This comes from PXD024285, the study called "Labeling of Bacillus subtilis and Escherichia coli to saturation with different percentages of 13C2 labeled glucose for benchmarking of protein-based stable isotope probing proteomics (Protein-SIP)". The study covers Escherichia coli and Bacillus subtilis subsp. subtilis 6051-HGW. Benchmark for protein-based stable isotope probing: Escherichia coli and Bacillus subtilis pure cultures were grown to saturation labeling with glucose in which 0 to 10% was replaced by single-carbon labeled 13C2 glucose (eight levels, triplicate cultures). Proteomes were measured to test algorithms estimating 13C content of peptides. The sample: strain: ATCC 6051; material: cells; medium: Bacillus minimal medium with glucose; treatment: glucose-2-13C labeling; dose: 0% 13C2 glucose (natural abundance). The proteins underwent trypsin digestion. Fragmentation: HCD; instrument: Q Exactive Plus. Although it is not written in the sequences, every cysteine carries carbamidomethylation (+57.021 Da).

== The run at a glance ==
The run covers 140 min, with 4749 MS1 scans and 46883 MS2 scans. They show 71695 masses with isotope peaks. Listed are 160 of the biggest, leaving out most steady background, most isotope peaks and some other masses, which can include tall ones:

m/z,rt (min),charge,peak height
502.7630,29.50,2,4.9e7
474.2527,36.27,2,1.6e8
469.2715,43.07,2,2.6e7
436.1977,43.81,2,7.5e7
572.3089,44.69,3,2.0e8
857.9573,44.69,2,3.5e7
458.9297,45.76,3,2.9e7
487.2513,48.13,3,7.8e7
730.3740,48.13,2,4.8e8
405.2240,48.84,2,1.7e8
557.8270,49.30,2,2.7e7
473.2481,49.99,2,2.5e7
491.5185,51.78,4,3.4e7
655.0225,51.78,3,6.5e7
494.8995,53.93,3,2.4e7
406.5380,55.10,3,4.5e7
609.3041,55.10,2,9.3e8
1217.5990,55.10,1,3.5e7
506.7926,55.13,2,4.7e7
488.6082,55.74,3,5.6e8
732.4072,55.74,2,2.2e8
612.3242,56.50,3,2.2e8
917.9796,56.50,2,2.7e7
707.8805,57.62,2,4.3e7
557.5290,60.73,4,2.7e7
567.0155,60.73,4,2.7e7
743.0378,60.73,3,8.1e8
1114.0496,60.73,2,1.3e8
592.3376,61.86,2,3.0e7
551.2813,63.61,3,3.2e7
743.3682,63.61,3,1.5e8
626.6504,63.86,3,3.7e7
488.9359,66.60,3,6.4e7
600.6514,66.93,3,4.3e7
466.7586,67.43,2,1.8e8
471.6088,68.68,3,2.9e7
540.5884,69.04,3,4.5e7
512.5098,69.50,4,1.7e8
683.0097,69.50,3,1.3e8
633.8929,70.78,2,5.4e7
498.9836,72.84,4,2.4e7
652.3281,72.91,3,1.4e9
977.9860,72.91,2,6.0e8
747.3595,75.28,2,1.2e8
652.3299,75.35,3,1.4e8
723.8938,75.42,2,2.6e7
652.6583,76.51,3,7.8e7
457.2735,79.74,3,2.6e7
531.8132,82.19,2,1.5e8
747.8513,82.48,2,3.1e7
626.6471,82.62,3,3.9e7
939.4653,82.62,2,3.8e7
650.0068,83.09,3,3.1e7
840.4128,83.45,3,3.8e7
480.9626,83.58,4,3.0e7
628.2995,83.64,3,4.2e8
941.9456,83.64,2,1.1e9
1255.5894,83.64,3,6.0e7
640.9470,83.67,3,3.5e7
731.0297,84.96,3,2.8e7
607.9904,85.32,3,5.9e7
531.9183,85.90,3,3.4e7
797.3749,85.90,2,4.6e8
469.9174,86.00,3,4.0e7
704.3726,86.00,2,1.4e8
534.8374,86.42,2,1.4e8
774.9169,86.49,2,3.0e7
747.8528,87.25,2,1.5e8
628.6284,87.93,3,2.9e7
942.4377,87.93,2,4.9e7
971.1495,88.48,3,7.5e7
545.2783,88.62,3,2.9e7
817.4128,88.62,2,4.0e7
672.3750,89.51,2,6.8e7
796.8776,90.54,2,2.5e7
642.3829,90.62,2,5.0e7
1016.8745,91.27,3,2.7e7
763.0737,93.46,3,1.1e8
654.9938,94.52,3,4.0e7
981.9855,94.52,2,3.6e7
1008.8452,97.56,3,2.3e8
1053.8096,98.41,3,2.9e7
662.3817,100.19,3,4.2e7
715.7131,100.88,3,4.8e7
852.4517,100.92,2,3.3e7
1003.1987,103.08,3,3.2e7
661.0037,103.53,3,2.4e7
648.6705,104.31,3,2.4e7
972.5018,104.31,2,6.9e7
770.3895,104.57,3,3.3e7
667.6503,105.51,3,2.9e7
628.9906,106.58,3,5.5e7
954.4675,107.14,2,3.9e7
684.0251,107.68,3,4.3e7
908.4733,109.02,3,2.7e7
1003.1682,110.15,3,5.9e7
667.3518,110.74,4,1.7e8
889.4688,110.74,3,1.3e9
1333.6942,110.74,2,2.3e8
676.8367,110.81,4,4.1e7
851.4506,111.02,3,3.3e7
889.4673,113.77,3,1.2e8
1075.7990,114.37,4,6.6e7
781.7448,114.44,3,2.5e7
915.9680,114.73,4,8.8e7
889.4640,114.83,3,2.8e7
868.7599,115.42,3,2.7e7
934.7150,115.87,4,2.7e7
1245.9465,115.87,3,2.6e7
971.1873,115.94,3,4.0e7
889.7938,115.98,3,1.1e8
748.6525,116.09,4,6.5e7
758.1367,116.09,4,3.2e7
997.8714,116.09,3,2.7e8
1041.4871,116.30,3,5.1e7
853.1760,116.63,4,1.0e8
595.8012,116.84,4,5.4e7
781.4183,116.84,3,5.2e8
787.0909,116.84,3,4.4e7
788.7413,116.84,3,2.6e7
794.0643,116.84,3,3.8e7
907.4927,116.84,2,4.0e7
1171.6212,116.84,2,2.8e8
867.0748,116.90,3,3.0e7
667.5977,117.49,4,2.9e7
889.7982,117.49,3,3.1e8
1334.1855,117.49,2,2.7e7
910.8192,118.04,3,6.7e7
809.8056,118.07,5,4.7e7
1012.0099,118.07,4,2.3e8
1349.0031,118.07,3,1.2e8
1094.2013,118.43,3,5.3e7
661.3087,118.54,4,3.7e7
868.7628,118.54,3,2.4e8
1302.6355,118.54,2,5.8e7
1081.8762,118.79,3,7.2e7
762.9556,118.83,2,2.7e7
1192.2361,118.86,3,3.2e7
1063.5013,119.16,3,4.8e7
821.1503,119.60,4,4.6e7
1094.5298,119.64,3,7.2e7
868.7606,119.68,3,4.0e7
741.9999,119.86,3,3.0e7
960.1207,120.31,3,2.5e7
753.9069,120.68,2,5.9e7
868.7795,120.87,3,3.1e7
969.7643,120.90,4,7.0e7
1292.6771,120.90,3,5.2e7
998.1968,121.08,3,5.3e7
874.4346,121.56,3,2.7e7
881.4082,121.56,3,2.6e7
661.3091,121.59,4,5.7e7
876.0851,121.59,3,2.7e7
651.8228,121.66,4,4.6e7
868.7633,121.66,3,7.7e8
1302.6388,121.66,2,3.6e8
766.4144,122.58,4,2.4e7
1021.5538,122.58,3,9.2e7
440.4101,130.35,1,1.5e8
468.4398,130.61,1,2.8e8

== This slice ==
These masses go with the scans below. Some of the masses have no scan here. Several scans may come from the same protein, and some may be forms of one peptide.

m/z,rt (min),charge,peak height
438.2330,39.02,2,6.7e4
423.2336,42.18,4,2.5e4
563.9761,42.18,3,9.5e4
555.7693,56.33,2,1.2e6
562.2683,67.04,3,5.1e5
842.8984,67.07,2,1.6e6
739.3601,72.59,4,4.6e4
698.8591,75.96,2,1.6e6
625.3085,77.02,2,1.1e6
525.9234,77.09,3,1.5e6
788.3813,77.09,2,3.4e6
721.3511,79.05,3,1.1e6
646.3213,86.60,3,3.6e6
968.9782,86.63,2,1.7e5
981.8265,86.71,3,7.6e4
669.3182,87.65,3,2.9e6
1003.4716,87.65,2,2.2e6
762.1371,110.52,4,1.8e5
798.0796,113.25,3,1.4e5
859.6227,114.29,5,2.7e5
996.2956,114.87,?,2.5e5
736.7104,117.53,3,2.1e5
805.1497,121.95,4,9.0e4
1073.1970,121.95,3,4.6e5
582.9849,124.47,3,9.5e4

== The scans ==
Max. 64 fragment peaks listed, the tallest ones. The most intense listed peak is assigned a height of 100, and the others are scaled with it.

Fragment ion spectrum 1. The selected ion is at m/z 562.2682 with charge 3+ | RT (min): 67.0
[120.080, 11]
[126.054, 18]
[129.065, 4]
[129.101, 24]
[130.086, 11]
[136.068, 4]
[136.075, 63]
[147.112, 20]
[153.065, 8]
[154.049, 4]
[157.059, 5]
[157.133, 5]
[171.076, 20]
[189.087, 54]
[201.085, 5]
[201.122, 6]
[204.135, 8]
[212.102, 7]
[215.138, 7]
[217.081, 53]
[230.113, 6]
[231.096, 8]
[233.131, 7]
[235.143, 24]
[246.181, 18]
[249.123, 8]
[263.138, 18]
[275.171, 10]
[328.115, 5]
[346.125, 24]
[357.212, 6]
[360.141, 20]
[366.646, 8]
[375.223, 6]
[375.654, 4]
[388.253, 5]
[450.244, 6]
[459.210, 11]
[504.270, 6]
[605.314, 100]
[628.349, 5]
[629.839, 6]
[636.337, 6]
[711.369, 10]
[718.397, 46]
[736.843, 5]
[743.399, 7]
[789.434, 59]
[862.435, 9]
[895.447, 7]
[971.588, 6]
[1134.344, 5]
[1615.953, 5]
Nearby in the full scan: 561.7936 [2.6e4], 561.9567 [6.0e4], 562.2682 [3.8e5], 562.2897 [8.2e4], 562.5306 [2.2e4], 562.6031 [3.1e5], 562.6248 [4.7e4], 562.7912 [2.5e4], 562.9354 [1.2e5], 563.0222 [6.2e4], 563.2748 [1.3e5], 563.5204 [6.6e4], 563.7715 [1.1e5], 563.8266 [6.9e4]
Peak labels: 147.112: y1 +K; 246.181: y2 +V; 375.223: y3 +E; 504.270: y4 +E; 605.314: y5 +T; 718.397: y6 +I; 789.434: y7 +A; 217.081: b2 +SE; 346.125: b3 +E; 129.101: y1-H2O; 130.086: y1-NH3; 357.212: y3-H2O; 450.244: y8-H2O++; 328.115: b3-H2O; 189.087: a2; 212.102: internal TQ-H2O; 215.138: internal IT; 230.113: internal TQ; 231.096: internal TE; 360.141: internal TEE; 459.210: internal TEEV; 120.080: imm. F
Potential peptides:
1) SEEFSSTQAITEEVK, near certain
Source protein: 3-isopropylmalate dehydrogenase (leuB, P05645)

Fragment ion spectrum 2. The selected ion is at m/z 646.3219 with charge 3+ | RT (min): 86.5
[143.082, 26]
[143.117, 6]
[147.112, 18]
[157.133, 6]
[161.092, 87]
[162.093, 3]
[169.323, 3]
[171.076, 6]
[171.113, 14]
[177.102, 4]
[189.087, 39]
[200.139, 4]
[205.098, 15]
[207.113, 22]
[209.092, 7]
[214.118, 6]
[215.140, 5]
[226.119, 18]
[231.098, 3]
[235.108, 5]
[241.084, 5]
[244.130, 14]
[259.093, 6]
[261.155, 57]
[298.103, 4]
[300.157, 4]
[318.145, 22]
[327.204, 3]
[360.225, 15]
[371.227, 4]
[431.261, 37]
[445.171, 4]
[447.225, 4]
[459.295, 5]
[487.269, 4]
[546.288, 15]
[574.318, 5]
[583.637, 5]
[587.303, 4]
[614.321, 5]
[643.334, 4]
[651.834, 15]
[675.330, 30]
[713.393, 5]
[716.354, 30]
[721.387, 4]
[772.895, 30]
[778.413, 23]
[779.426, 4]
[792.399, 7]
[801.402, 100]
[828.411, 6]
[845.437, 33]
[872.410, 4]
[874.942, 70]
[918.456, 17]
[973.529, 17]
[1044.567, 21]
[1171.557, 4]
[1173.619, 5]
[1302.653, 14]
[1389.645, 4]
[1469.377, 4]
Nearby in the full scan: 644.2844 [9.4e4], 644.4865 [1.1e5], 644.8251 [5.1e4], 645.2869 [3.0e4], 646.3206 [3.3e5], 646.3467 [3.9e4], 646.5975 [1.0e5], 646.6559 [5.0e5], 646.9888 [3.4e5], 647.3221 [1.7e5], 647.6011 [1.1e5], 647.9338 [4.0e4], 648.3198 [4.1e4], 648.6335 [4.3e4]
Peak labels: 147.112: y1 +K; 261.155: y2 +N; 360.225: y3 +V; 431.261: y4 +A; 546.288: y5 +D; 675.330: y6 +E; 845.437: y8 +AV; 973.529: y9 +K; 487.269: y9++; 1044.567: y10 +A; 1173.619: y11 +E; 587.303: y11++; 1302.653: y12 +E; 651.834: y12++; 716.354: y13++ +E; 772.895: y14++ +L; 801.402: y15++ +G; 874.942: y16++ +F; 918.456: y17++ +S; 189.087: b2 +TS; 244.130: y2-NH3; 828.411: y8-NH3; 792.399: y15-H2O++; 171.076: b2-H2O; 318.145: b3-H2O; 161.092: a2; 143.117: internal GL-CO; 171.113: internal GL; 177.102: internal FG-CO; 200.139: internal AK; 205.098: internal FG; 207.113: internal SF-CO; 214.118: internal VN; 231.098: internal EE-CO; 235.108: internal SF; 241.084: internal EE-H2O; 259.093: internal EE; 300.157: internal GLE; 447.225: internal FGLE
Potential peptides:
1) TSFGLEEEAKAVEDAVNK, near certain
Source protein: 3-isopropylmalate dehydrogenase (leuB, P05645)

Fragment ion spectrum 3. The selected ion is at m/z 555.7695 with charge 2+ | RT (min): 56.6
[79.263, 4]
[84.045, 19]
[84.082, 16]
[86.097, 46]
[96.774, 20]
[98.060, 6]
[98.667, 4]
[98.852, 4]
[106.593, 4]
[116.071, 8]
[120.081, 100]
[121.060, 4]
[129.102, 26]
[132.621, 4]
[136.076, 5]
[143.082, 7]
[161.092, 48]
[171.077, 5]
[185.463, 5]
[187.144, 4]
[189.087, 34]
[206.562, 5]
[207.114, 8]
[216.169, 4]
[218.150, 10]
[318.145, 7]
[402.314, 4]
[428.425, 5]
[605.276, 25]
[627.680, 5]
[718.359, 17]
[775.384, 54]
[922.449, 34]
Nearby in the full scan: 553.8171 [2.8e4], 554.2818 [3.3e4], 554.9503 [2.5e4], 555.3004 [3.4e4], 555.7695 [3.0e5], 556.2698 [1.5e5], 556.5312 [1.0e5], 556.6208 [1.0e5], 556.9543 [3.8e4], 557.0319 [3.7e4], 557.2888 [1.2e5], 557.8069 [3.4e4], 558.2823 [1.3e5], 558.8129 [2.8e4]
Peak labels: 218.150: y2 +AK; 605.276: y5 +EEE; 718.359: y6 +L; 775.384: y7 +G; 922.449: y8 +F; 189.087: b2 +TS; 129.102: y1-H2O; 171.077: b2-H2O; 318.145: b3-H2O; 161.092: a2; 84.045: imm. E-H2O; 84.082: imm. K-NH3; 86.097: imm. L/I; 120.081: imm. F
Potential peptides:
1) TSFGLEEEAK, near certain
Source protein: 3-isopropylmalate dehydrogenase (leuB, P05645)

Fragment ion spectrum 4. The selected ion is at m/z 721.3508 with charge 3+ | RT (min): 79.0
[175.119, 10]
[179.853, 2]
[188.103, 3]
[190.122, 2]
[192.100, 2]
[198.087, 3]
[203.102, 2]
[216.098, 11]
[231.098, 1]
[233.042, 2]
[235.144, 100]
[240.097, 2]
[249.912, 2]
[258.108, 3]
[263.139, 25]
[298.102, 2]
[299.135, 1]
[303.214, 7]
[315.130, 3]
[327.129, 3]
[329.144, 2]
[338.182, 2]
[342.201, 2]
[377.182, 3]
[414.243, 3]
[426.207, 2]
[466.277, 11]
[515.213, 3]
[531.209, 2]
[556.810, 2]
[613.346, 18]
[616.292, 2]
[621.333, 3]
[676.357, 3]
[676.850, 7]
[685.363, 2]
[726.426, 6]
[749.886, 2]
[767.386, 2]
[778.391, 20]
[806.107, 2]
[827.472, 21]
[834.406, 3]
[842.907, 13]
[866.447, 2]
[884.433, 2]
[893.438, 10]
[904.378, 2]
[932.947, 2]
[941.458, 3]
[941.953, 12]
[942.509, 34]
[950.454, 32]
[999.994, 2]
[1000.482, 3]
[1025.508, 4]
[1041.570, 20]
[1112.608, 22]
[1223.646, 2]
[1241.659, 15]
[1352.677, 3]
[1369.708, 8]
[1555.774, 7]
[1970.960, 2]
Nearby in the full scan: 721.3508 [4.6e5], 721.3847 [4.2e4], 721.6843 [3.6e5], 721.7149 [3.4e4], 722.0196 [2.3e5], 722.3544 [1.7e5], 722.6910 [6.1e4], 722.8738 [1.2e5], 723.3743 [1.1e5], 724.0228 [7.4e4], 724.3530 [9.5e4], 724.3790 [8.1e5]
Peak labels: 175.119: y1 +R; 303.214: y2 +K; 466.277: y3 +Y; 613.346: y4 +F; 726.426: y5 +L; 827.472: y6 +T; 414.243: y6++; 942.509: y7 +D; 1041.570: y8 +V; 1112.608: y9 +A; 556.810: y9++; 1241.659: y10 +E; 621.333: y10++; 1369.708: y11 +Q; 685.363: y11++; 749.886: y12++ +E; 1555.774: y13 +G; 778.391: y13++; 842.907: y14++ +E; 893.438: y15++ +T; 950.454: y16++ +N; 999.994: y17++ +V; 263.139: b2 +YV; 377.182: b3 +N; 1223.646: y10-H2O; 1352.677: y11-NH3; 676.357: y11-H2O++; 676.850: y11-NH3++; 834.406: y14-NH3++; 884.433: y15-H2O++; 941.458: y16-H2O++; 941.953: y16-NH3++; 904.378: b8-NH3; 235.144: a2; 188.103: internal NT-CO; 198.087: internal NT-H2O; 203.102: internal TE-CO; 216.098: internal NT; 231.098: internal TE; 240.097: internal EQ-H2O; 258.108: internal EQ; 315.130: internal GEQ; 329.144: internal QEA
Potential peptides:
1) YVNTEGEQEAVDTLFYKR, near certain
Source protein: 3-isopropylmalate dehydrogenase (leuB, P05645)

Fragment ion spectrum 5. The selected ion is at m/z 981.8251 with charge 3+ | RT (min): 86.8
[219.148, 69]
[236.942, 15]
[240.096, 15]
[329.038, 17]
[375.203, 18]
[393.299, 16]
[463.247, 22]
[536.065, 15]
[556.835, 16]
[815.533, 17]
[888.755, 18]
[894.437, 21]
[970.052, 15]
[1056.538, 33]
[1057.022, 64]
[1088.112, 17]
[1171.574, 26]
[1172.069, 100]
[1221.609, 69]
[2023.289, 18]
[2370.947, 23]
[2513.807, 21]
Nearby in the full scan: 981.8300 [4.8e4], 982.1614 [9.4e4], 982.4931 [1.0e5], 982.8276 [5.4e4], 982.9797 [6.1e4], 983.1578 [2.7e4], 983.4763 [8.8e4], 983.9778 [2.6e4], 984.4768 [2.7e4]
Peak labels: 463.247: y5; 1056.538: y10; 1171.574: y21++; 375.203: b3 +FVQ; 219.148: a2
Potential peptides:
1) FVQQVTEPEETKETLQHLLDDTASGK, toss-up
Source protein: Methionine import ATP-binding protein MetN (metN, O32169), if the peptide is right

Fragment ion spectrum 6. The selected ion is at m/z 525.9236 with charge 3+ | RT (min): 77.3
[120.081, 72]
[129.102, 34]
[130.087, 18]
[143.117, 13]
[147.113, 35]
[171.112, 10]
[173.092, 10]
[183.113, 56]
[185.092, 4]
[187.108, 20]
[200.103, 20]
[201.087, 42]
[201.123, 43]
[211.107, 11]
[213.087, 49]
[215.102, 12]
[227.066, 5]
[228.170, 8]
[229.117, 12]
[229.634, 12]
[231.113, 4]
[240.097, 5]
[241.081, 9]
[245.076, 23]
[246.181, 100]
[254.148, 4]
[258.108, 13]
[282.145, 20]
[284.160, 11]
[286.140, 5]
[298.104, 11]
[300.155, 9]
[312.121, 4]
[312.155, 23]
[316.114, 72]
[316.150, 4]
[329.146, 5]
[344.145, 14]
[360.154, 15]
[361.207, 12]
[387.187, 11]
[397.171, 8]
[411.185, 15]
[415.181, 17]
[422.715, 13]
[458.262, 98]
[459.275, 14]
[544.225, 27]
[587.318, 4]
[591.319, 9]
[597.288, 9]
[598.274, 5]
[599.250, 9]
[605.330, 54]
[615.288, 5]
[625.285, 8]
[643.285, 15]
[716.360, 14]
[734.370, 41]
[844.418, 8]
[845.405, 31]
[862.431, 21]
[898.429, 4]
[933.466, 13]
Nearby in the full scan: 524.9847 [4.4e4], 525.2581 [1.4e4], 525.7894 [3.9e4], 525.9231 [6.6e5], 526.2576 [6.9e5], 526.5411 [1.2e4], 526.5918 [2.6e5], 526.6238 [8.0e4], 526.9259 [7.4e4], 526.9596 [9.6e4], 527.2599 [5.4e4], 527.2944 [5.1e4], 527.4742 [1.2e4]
Peak labels: 147.113: y1 +K; 246.181: y2 +V; 361.207: y3 +D; 458.262: y4 +P; 229.634: y4++; 605.330: y5 +F; 734.370: y6 +E; 862.431: y7 +Q; 933.466: y8 +A; 229.117: b2 +EV; 300.155: b3 +A; 544.225: b5 +ED; 129.102: y1-H2O; 130.087: y1-NH3; 228.170: y2-H2O; 587.318: y5-H2O; 716.360: y6-H2O; 844.418: y7-H2O; 845.405: y7-NH3; 422.715: y7-H2O++; 211.107: b2-H2O; 282.145: b3-H2O; 411.185: b4-H2O; 625.285: b6-H2O; 201.123: a2; 143.117: internal VA-CO; 171.112: internal VA; 173.092: internal AE-CO; 185.092: internal PD-CO; 187.108: internal DV-CO; 200.103: internal AQ; 201.087: internal AE; 213.087: internal PD; 215.102: internal DV; 227.066: internal ED-H2O; 240.097: internal QE-H2O; 245.076: internal ED; 258.108: internal QE; 286.140: internal DVA; 298.104: internal AED-H2O; 312.155: internal PDV; 316.114: internal AED; 329.146: internal AQE; 344.145: internal EDV; 360.154: internal FPD; 415.181: internal VAED; 120.081: imm. F
Potential peptides:
1) EVAEDVAQEFPDVK, near certain
Source protein: 3-isopropylmalate dehydrogenase (leuB, P05645)

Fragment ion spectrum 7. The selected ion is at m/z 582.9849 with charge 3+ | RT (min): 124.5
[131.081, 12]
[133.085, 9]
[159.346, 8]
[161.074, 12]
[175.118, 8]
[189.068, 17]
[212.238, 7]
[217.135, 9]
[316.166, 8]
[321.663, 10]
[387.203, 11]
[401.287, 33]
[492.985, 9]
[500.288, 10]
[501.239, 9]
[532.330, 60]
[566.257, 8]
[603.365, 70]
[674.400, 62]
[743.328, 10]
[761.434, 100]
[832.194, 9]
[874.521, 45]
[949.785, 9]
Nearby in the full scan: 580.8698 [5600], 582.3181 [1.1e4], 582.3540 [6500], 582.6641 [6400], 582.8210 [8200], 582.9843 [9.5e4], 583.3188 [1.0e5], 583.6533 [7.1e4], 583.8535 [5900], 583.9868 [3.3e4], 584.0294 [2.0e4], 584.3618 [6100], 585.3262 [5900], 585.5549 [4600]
Peak labels: 175.118: y1 +R; 401.287: y3 +LL; 532.330: y4 +M; 603.365: y5 +A; 674.400: y6 +A; 761.434: y7 +S; 874.521: y8 +L; 189.068: b2 +GM; 743.328: b8-NH3; 161.074: a2; 316.166: internal PFA; 387.203: internal PFAA; 500.288: internal PFAAI
Potential peptides:
1) GMANPFAAILSAAMLLR, near certain
Source protein: 3-isopropylmalate dehydrogenase (leuB, P05645)

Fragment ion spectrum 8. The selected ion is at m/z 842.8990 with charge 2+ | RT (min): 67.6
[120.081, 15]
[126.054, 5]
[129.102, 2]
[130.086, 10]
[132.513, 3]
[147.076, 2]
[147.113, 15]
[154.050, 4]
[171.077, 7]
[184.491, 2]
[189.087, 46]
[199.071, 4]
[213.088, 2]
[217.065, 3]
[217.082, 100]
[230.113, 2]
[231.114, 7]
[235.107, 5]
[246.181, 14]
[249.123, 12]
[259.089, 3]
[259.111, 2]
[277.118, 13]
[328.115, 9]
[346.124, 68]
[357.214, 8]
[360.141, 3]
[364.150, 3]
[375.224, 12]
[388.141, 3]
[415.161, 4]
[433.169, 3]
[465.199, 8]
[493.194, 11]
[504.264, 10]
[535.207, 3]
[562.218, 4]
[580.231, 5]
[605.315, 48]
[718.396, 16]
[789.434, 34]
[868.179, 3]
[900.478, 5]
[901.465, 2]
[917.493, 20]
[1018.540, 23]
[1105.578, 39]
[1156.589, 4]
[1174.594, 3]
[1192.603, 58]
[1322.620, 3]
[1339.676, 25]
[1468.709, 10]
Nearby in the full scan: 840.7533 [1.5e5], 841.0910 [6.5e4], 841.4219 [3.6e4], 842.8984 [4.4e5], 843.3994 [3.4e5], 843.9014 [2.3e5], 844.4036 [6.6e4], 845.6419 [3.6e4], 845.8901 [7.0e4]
Same neutral mass as scan 1, at another charge. Shared peaks include that scan's b3, y1, y2, y3, y4, y5, y6 and y7.
Peak labels: 147.113: y1 +K; 246.181: y2 +V; 375.224: y3 +E; 504.264: y4 +E; 605.315: y5 +T; 718.396: y6 +I; 789.434: y7 +A; 917.493: y8 +Q; 1018.540: y9 +T; 1105.578: y10 +S; 1192.603: y11 +S; 1339.676: y12 +F; 1468.709: y13 +E; 217.082: b2 +SE; 346.124: b3 +E; 493.194: b4 +F; 580.231: b5 +S; 129.102: y1-H2O; 130.086: y1-NH3; 357.214: y3-H2O; 1174.594: y11-H2O; 199.071: b2-H2O; 328.115: b3-H2O; 562.218: b5-H2O; 189.087: a2; 465.199: a4; 230.113: internal TQ; 235.107: internal FS; 249.123: internal EF-CO; 277.118: internal EF; 360.141: internal TEE; 364.150: internal EFS; 120.081: imm. F
Potential peptides:
1) SEEFSSTQAITEEVK, near certain
Source protein: 3-isopropylmalate dehydrogenase (leuB, P05645)

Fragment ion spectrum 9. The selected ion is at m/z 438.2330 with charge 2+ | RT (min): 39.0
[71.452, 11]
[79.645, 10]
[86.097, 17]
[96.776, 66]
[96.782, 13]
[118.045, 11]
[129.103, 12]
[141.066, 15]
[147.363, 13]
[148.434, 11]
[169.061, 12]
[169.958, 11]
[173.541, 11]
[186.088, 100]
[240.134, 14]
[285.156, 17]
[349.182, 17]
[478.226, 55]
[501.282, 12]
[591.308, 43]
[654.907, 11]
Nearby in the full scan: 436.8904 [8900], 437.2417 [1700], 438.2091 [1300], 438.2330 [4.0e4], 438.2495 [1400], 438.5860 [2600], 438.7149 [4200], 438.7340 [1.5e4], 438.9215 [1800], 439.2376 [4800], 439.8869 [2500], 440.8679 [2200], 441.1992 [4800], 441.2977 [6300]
Peak labels: 349.182: y3 +SSR; 478.226: y4 +E; 591.308: y5 +L; 186.088: b2 +AN; 285.156: b3 +V; 169.061: b2-NH3; 86.097: imm. L/I
Potential peptides:
1) ANVLESSR, near certain
Source protein: 3-isopropylmalate dehydrogenase (leuB, P05645)

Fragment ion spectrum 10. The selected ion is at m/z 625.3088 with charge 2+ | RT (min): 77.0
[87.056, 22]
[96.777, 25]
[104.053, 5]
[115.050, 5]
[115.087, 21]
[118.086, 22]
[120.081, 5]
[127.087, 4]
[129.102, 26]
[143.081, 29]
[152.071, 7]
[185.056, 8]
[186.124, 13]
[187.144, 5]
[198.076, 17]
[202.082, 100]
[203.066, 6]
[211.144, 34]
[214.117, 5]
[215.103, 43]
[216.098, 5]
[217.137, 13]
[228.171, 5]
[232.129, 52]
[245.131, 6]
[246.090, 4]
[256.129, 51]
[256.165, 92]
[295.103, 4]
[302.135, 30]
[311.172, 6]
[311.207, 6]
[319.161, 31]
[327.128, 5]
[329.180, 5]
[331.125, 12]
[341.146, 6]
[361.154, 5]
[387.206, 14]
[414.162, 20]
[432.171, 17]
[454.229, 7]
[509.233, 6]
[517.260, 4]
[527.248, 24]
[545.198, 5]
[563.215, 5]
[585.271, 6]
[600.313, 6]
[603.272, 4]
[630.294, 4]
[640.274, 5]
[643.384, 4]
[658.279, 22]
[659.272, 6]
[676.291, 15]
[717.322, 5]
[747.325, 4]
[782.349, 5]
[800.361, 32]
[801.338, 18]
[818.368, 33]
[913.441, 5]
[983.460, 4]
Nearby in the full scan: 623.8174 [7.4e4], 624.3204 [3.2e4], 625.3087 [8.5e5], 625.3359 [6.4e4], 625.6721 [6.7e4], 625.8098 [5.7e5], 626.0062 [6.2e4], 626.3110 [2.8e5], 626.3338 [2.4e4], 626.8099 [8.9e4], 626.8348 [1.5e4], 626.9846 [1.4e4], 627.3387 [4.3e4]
Peak labels: 118.086: y1 +V; 232.129: y2 +N; 319.161: y3 +S; 143.081: b2 +AA; 256.165: b3 +I; 387.206: b4 +M; 717.322: b7 +SEN; 818.368: b8 +T; 214.117: y2-H2O; 215.103: y2-NH3; 302.135: y3-NH3; 585.271: b6-H2O; 800.361: b8-H2O; 801.338: b8-NH3; 913.441: b9-H2O; 115.087: a2; 228.171: a3; 202.082: internal SN; 216.098: internal NT; 217.137: internal IM-CO; 245.131: internal IM; 311.172: internal NTI-H2O; 329.180: internal NTI; 331.125: internal SEN; 432.171: internal SENT; 87.056: imm. N; 104.053: imm. M
Potential peptides:
1) AAIMSENTISNV, near certain
Source protein: 3-isopropylmalate dehydrogenase (leuB, P05645)

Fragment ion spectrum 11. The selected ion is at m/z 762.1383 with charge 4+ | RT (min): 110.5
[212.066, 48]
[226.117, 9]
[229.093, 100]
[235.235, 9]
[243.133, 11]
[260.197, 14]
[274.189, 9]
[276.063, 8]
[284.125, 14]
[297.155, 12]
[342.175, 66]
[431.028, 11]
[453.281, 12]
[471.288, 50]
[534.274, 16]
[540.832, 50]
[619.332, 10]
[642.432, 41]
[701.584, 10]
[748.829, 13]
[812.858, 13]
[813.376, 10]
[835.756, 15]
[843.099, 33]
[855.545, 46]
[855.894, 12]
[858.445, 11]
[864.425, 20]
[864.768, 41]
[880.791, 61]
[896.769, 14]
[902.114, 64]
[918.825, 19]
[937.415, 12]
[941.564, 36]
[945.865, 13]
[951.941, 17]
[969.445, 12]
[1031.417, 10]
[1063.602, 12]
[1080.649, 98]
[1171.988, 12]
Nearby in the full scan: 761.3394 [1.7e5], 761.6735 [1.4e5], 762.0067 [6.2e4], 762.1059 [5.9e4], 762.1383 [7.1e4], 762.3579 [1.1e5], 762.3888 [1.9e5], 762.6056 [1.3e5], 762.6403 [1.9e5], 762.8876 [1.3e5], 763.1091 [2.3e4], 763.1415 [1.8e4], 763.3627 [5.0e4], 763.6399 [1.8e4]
Peak labels: no assignments
Potential peptides: unknown

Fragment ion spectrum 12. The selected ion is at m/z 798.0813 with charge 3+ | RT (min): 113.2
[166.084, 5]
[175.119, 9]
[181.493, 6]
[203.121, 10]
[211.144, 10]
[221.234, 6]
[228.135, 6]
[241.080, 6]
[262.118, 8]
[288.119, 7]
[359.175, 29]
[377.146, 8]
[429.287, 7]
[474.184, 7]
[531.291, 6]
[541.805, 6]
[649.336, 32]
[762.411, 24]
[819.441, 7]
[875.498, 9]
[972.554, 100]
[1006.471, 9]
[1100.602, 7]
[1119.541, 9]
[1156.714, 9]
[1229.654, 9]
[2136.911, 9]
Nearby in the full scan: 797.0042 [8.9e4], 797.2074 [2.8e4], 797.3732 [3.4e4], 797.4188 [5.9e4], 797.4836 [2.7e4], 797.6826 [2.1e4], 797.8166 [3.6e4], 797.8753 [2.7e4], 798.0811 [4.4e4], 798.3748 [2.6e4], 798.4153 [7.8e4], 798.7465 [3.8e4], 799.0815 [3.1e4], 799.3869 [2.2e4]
Peak labels: 175.119: y1 +R; 649.336: y5; 762.411: y6 +I; 875.498: y7 +L; 972.554: y8 +P; 1100.602: y9 +Q; 1229.654: y10 +E; 359.175: b3 +MVQ; 819.441: b7; 541.805: y9-H2O++; 203.121: a2; 211.144: internal PL; 228.135: internal VQ; 288.119: internal ESA
Potential peptides:
1) MVQLTFVGESAEQPLITEMIR, very likely
Source protein: Methionine import ATP-binding protein MetN (metN, O32169)

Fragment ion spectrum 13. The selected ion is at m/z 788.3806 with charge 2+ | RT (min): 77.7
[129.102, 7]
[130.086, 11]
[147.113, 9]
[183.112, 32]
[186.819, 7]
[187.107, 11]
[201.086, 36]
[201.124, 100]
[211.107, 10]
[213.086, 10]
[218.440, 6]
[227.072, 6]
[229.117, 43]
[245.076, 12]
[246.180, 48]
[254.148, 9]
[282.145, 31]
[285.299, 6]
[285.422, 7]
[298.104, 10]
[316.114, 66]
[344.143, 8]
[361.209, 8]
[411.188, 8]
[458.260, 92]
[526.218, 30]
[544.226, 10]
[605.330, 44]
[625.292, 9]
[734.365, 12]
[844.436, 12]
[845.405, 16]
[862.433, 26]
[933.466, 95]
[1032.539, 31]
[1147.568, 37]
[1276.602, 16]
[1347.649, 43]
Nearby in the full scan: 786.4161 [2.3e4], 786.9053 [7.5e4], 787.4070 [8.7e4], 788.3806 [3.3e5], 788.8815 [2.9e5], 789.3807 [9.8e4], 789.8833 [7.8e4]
The same neutral mass as scan 6, at another charge and at about the same time. Shared peaks include scan 6's y1, y2, y3, y4, y5, y6, y7 and y8.
Peak labels: 147.113: y1 +K; 246.180: y2 +V; 361.209: y3 +D; 458.260: y4 +P; 605.330: y5 +F; 734.365: y6 +E; 862.433: y7 +Q; 933.466: y8 +A; 1032.539: y9 +V; 1147.568: y10 +D; 1276.602: y11 +E; 1347.649: y12 +A; 229.117: b2 +EV; 544.226: b5 +AED; 129.102: y1-H2O; 130.086: y1-NH3; 845.405: y7-NH3; 211.107: b2-H2O; 282.145: b3-H2O; 411.188: b4-H2O; 526.218: b5-H2O; 625.292: b6-H2O; 201.124: a2; 201.086: internal AE; 213.086: internal PD; 245.076: internal ED; 298.104: internal AED-H2O; 316.114: internal AED; 344.143: internal EDV
Potential peptides:
1) EVAEDVAQEFPDVK, near certain
Source protein: 3-isopropylmalate dehydrogenase (leuB, P05645)

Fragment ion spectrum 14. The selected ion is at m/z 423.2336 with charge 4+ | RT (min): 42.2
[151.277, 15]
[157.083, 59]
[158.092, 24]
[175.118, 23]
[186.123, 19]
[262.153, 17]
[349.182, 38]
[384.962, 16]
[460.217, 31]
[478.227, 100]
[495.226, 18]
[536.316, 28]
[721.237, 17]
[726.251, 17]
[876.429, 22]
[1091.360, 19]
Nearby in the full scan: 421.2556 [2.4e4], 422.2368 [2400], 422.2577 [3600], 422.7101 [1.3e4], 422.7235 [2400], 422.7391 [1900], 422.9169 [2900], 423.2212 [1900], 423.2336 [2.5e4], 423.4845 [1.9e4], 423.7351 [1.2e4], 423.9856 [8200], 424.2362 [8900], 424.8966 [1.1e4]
Peak labels: 175.118: y1 +R; 262.153: y2 +S; 349.182: y3 +S; 478.227: y4 +E; 186.123: b2 +GK; 158.092: y1-NH3; 460.217: y4-H2O
Potential peptides:
1) GKVTSVDKANVLESSR, very likely
Source protein: 3-isopropylmalate dehydrogenase (leuB, P05645)

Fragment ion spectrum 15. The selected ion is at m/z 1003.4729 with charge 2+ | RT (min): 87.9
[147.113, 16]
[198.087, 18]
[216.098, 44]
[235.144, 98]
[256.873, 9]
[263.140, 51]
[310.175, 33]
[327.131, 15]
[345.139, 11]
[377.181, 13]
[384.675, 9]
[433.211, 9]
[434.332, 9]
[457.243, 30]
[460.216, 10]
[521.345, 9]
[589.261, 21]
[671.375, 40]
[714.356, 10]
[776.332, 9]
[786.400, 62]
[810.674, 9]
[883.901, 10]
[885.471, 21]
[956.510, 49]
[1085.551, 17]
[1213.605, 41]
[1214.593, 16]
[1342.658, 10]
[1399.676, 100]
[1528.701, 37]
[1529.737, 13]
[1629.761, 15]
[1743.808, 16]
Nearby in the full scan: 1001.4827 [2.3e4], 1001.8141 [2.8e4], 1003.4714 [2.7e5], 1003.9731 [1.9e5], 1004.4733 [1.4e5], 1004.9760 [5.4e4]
Against scan 4, this peptide measures about 156.10 Da lighter. Recurring here: that scan's b2 and b3. Moved by the same mass: that scan's y2 to 147.113 (y1 here), y3 to 310.175 (y2 here), y4 to 457.243 (y3 here), y6 to 671.375 (y5 here), y7 to 786.400 (y6 here).
Peak labels: 147.113: y1 +K; 310.175: y2 +Y; 457.243: y3 +F; 671.375: y5 +TL; 786.400: y6 +D; 885.471: y7 +V; 956.510: y8 +A; 1085.551: y9 +E; 1213.605: y10 +Q; 1342.658: y11 +E; 1399.676: y12 +G; 1528.701: y13 +E; 1629.761: y14 +T; 1743.808: y15 +N; 263.140: b2 +YV; 377.181: b3 +N; 460.216: b4-H2O; 589.261: b5-H2O; 235.144: a2; 198.087: internal NT-H2O; 216.098: internal NT; 327.131: internal NTE-H2O; 345.139: internal NTE
Potential peptides:
1) YVNTEGEQEAVDTLFYK, near certain
Source protein: 3-isopropylmalate dehydrogenase (leuB, P05645)

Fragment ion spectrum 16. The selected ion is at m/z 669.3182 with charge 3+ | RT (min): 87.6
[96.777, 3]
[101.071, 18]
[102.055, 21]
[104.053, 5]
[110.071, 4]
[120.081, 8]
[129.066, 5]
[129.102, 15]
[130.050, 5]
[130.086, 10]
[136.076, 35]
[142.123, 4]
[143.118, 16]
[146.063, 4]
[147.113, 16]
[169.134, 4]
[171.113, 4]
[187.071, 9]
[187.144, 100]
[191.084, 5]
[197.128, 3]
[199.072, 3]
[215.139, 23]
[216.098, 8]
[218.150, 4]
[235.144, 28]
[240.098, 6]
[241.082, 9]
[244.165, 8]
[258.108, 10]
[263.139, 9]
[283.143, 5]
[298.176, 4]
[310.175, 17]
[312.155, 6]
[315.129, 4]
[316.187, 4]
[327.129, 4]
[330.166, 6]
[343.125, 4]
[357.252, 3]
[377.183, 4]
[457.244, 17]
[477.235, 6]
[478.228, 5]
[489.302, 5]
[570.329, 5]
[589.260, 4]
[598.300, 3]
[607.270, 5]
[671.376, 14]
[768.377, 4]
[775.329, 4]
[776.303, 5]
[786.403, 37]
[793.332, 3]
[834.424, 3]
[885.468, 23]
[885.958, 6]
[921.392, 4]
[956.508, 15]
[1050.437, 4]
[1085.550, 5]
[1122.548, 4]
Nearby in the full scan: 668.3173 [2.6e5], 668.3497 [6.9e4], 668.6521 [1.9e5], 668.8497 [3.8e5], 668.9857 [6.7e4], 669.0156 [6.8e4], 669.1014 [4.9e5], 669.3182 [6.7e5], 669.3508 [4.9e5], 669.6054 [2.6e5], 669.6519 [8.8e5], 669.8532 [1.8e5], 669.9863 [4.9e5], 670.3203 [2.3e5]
Same neutral mass as scan 15, in a different charge state and at about the same time. The peaks in common include that scan's y1, y2, y3, y5, y6, y7, y8 and y9.
Peak labels: 147.113: y1 +K; 310.175: y2 +Y; 457.244: y3 +F; 570.329: y4 +L; 671.376: y5 +T; 786.403: y6 +D; 885.468: y7 +V; 956.508: y8 +A; 1085.550: y9 +E; 263.139: b2 +YV; 377.183: b3 +N; 478.228: b4 +T; 607.270: b5 +E; 793.332: b7 +GE; 921.392: b8 +Q; 1050.437: b9 +E; 129.102: y1-H2O; 130.086: y1-NH3; 598.300: y10-H2O++; 589.260: b5-H2O; 775.329: b7-H2O; 776.303: b7-NH3; 235.144: a2; 143.118: internal AV-CO; 171.113: internal AV; 187.071: internal EG; 187.144: internal TL-CO; 197.128: internal TL-H2O; 215.139: internal TL; 216.098: internal NT; 240.098: internal EQ-H2O; 258.108: internal EQ; 312.155: internal DTL-H2O; 315.129: internal GEQ; 330.166: internal DTL; 477.235: internal DTLF; 101.071: imm. Q; 102.055: imm. E; 120.081: imm. F; 136.076: imm. Y
Potential peptides:
1) YVNTEGEQEAVDTLFYK, near certain
Source protein: 3-isopropylmalate dehydrogenase (leuB, P05645)

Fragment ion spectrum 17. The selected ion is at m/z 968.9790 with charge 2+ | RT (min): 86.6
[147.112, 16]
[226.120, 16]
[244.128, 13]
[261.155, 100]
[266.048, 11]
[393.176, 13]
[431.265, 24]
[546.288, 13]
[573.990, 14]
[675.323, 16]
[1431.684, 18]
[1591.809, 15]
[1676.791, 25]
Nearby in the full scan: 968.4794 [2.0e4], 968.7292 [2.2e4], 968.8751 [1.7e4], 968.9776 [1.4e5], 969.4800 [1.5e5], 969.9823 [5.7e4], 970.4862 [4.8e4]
Same neutral mass as scan 2, in a different charge state and at about the same time. The peaks in common include scan 2's y1, y2, y4, y5 and y6.
Peak labels: 147.112: y1 +K; 261.155: y2 +N; 431.265: y4 +AV; 546.288: y5 +D; 675.323: y6 +E; 1431.684: y13; 393.176: b4; 1676.791: b16; 244.128: y2-NH3
Potential peptides:
1) TSFGLEEEAKAVEDAVNK, very likely
Source protein: 3-isopropylmalate dehydrogenase (leuB, P05645)

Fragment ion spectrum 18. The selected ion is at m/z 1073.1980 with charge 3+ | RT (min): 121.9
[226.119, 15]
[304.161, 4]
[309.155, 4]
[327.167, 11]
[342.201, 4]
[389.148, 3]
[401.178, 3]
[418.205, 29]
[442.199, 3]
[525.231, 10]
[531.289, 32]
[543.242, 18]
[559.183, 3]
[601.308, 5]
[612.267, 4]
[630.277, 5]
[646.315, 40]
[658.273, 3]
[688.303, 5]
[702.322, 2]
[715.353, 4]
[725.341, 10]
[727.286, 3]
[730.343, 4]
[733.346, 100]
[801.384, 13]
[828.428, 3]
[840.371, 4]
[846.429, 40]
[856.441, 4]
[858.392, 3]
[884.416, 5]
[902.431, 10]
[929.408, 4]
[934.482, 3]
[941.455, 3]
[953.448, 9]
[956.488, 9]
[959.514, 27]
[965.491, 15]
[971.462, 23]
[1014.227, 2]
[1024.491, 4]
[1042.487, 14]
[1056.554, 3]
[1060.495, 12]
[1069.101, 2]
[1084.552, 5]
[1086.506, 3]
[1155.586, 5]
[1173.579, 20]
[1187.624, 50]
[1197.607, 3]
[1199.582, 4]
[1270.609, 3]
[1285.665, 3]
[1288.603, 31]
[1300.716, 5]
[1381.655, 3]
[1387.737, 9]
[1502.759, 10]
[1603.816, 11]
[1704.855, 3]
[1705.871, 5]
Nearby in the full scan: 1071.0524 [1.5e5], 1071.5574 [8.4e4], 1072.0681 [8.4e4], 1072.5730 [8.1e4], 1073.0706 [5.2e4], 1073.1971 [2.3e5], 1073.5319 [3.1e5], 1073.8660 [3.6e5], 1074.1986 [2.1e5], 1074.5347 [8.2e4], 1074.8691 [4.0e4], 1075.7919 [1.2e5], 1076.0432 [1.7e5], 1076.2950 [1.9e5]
Peak labels: 304.161: y2 +ER; 418.205: y3 +N; 531.289: y4 +I; 646.315: y5 +D; 733.346: y6 +S; 846.429: y7 +L; 959.514: y8 +L; 1187.624: y10 +LD; 1300.716: y11 +I; 1387.737: y12 +S; 1502.759: y13 +D; 1603.816: y14 +T; 1704.855: y15 +T; 965.491: y17++ +PQ; 730.343: b6; 801.384: b7 +A; 902.431: b8 +T; 1060.495: b10 +SA; 1173.579: b11 +L; 1288.603: b12 +D; 401.178: y3-NH3; 956.488: y17-H2O++; 884.416: b8-H2O; 1042.487: b10-H2O; 226.119: internal PQ; 309.155: internal PQT-H2O; 327.167: internal PQT; 342.201: internal ILD; 389.148: internal LCD; 543.242: internal PQTTD; 1705.871: y15 isotope
Potential peptides:
1) VLLCDEATSALDPQTTDSILDLLSDINER, near certain
Source protein: Methionine import ATP-binding protein MetN (metN, O32169)

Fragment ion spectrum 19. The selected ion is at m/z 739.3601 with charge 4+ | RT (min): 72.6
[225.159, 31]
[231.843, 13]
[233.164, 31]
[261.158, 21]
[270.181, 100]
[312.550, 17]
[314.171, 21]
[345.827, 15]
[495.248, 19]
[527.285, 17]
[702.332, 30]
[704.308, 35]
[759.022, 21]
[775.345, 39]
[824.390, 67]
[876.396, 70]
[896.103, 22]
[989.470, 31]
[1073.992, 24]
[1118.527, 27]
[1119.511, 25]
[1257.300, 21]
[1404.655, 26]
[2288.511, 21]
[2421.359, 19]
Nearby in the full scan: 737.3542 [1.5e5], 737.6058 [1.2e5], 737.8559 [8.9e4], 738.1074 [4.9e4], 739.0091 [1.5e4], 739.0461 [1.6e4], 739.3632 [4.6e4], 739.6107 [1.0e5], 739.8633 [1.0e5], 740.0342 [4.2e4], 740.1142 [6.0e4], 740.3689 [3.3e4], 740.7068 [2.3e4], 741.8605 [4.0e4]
Peak labels: 704.308: y5; 775.345: y6 +A; 876.396: y7 +T; 989.470: y8 +I; 495.248: y8++; 1118.527: y9 +E; 702.332: y12++ +ADV; 1073.992: y19++; 759.022: y20+++ +K; 824.390: y22+++ +PV; 270.181: b3 +VAV; 314.171: internal VVD; 527.285: internal PVKDS
Potential peptides:
1) VAVVDPVKDSPCGQVADVEITAHYNDR, very likely
Source protein: N5-carboxyaminoimidazole ribonucleotide synthase (purK, P12045)

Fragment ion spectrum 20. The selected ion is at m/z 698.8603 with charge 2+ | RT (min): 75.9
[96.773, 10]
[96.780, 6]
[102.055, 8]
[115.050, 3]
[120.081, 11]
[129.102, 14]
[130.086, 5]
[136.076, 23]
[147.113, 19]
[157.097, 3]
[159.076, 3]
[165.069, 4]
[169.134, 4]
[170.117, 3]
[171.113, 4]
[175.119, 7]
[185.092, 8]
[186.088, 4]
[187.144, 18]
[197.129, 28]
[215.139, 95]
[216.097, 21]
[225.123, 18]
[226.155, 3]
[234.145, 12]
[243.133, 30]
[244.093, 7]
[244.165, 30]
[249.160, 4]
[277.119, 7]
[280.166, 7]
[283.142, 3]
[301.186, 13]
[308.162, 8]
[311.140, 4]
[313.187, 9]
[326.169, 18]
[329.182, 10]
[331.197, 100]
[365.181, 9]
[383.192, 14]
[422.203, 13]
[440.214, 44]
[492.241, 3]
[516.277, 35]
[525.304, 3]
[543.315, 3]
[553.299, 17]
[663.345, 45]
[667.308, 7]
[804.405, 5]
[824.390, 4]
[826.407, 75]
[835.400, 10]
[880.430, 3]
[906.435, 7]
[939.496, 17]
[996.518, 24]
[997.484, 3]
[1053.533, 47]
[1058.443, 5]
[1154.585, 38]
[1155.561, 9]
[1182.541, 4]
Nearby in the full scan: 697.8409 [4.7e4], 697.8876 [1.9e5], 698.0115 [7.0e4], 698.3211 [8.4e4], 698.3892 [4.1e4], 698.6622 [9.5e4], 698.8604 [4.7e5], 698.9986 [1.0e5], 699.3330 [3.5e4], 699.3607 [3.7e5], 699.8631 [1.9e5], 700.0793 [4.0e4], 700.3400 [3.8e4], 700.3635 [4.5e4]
Peak labels: 147.113: y1 +K; 234.145: y2 +S; 331.197: y3 +P; 516.277: y5 +GQ; 663.345: y6 +F; 826.407: y7 +Y; 939.496: y8 +L; 996.518: y9 +G; 1053.533: y10 +G; 1154.585: y11 +T; 243.133: b2 +EL; 129.102: y1-H2O; 130.086: y1-NH3; 313.187: y3-H2O; 225.123: b2-H2O; 326.169: b3-H2O; 383.192: b4-H2O; 440.214: b5-H2O; 553.299: b6-H2O; 102.055: a1; 215.139: a2; 115.050: internal GG; 157.097: internal PS-CO; 159.076: internal TG; 171.113: internal GL; 185.092: internal PS; 186.088: internal GQ; 216.097: internal TGG; 283.142: internal GQP; 311.140: internal YF; 329.182: internal LTGG; 120.081: imm. F; 136.076: imm. Y
Potential peptides:
1) ELTGGLYFGQPSK, near certain
Source protein: 3-isopropylmalate dehydrogenase (leuB, P05645)

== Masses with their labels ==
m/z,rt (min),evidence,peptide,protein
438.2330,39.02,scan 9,ANVLESSR,leuB
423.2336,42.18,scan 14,GKVTSVDKANVLESSR,leuB
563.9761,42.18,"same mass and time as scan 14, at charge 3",GKVTSVDKANVLESSR,leuB
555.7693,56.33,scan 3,TSFGLEEEAK,leuB
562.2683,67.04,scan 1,SEEFSSTQAITEEVK,leuB
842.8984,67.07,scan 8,SEEFSSTQAITEEVK,leuB
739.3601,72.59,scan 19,VAVVDPVKDSPCGQVADVEITAHYNDR,purK
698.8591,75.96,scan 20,ELTGGLYFGQPSK,leuB
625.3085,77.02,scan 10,AAIMSENTISNV,leuB
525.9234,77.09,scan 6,EVAEDVAQEFPDVK,leuB
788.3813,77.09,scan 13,EVAEDVAQEFPDVK,leuB
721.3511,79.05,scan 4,YVNTEGEQEAVDTLFYKR,leuB
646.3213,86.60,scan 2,TSFGLEEEAKAVEDAVNK,leuB
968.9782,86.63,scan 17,TSFGLEEEAKAVEDAVNK,leuB
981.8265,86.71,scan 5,FVQQVTEPEETKETLQHLLDDTASGK (uncertain),"metN, if the peptide is right"
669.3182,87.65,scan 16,YVNTEGEQEAVDTLFYK,leuB
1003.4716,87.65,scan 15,YVNTEGEQEAVDTLFYK,leuB
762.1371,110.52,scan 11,not assigned,-
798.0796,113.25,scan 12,MVQLTFVGESAEQPLITEMIR,metN
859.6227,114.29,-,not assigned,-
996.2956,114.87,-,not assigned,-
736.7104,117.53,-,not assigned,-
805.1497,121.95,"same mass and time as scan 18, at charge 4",VLLCDEATSALDPQTTDSILDLLSDINER,metN
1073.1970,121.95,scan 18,VLLCDEATSALDPQTTDSILDLLSDINER,metN
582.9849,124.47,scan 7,GMANPFAAILSAAMLLR,leuB

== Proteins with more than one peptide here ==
- Scans 1, 2, 3, 4, 6, 7, 8, 9, 10, 13, 14, 15, 16, 17 and 20: 11 peptides of 3-isopropylmalate dehydrogenase (leuB, P05645). These scans cover residues 135-147, 149-166, 185-200, 204-217, 291-325 and 339-365 of its 365 residues.
- Scans 12 and 18: 2 peptides of Methionine import ATP-binding protein MetN (metN, O32169). These scans cover residues 161-189 and 266-286 of its 341 residues. Scan 5 may belong here too.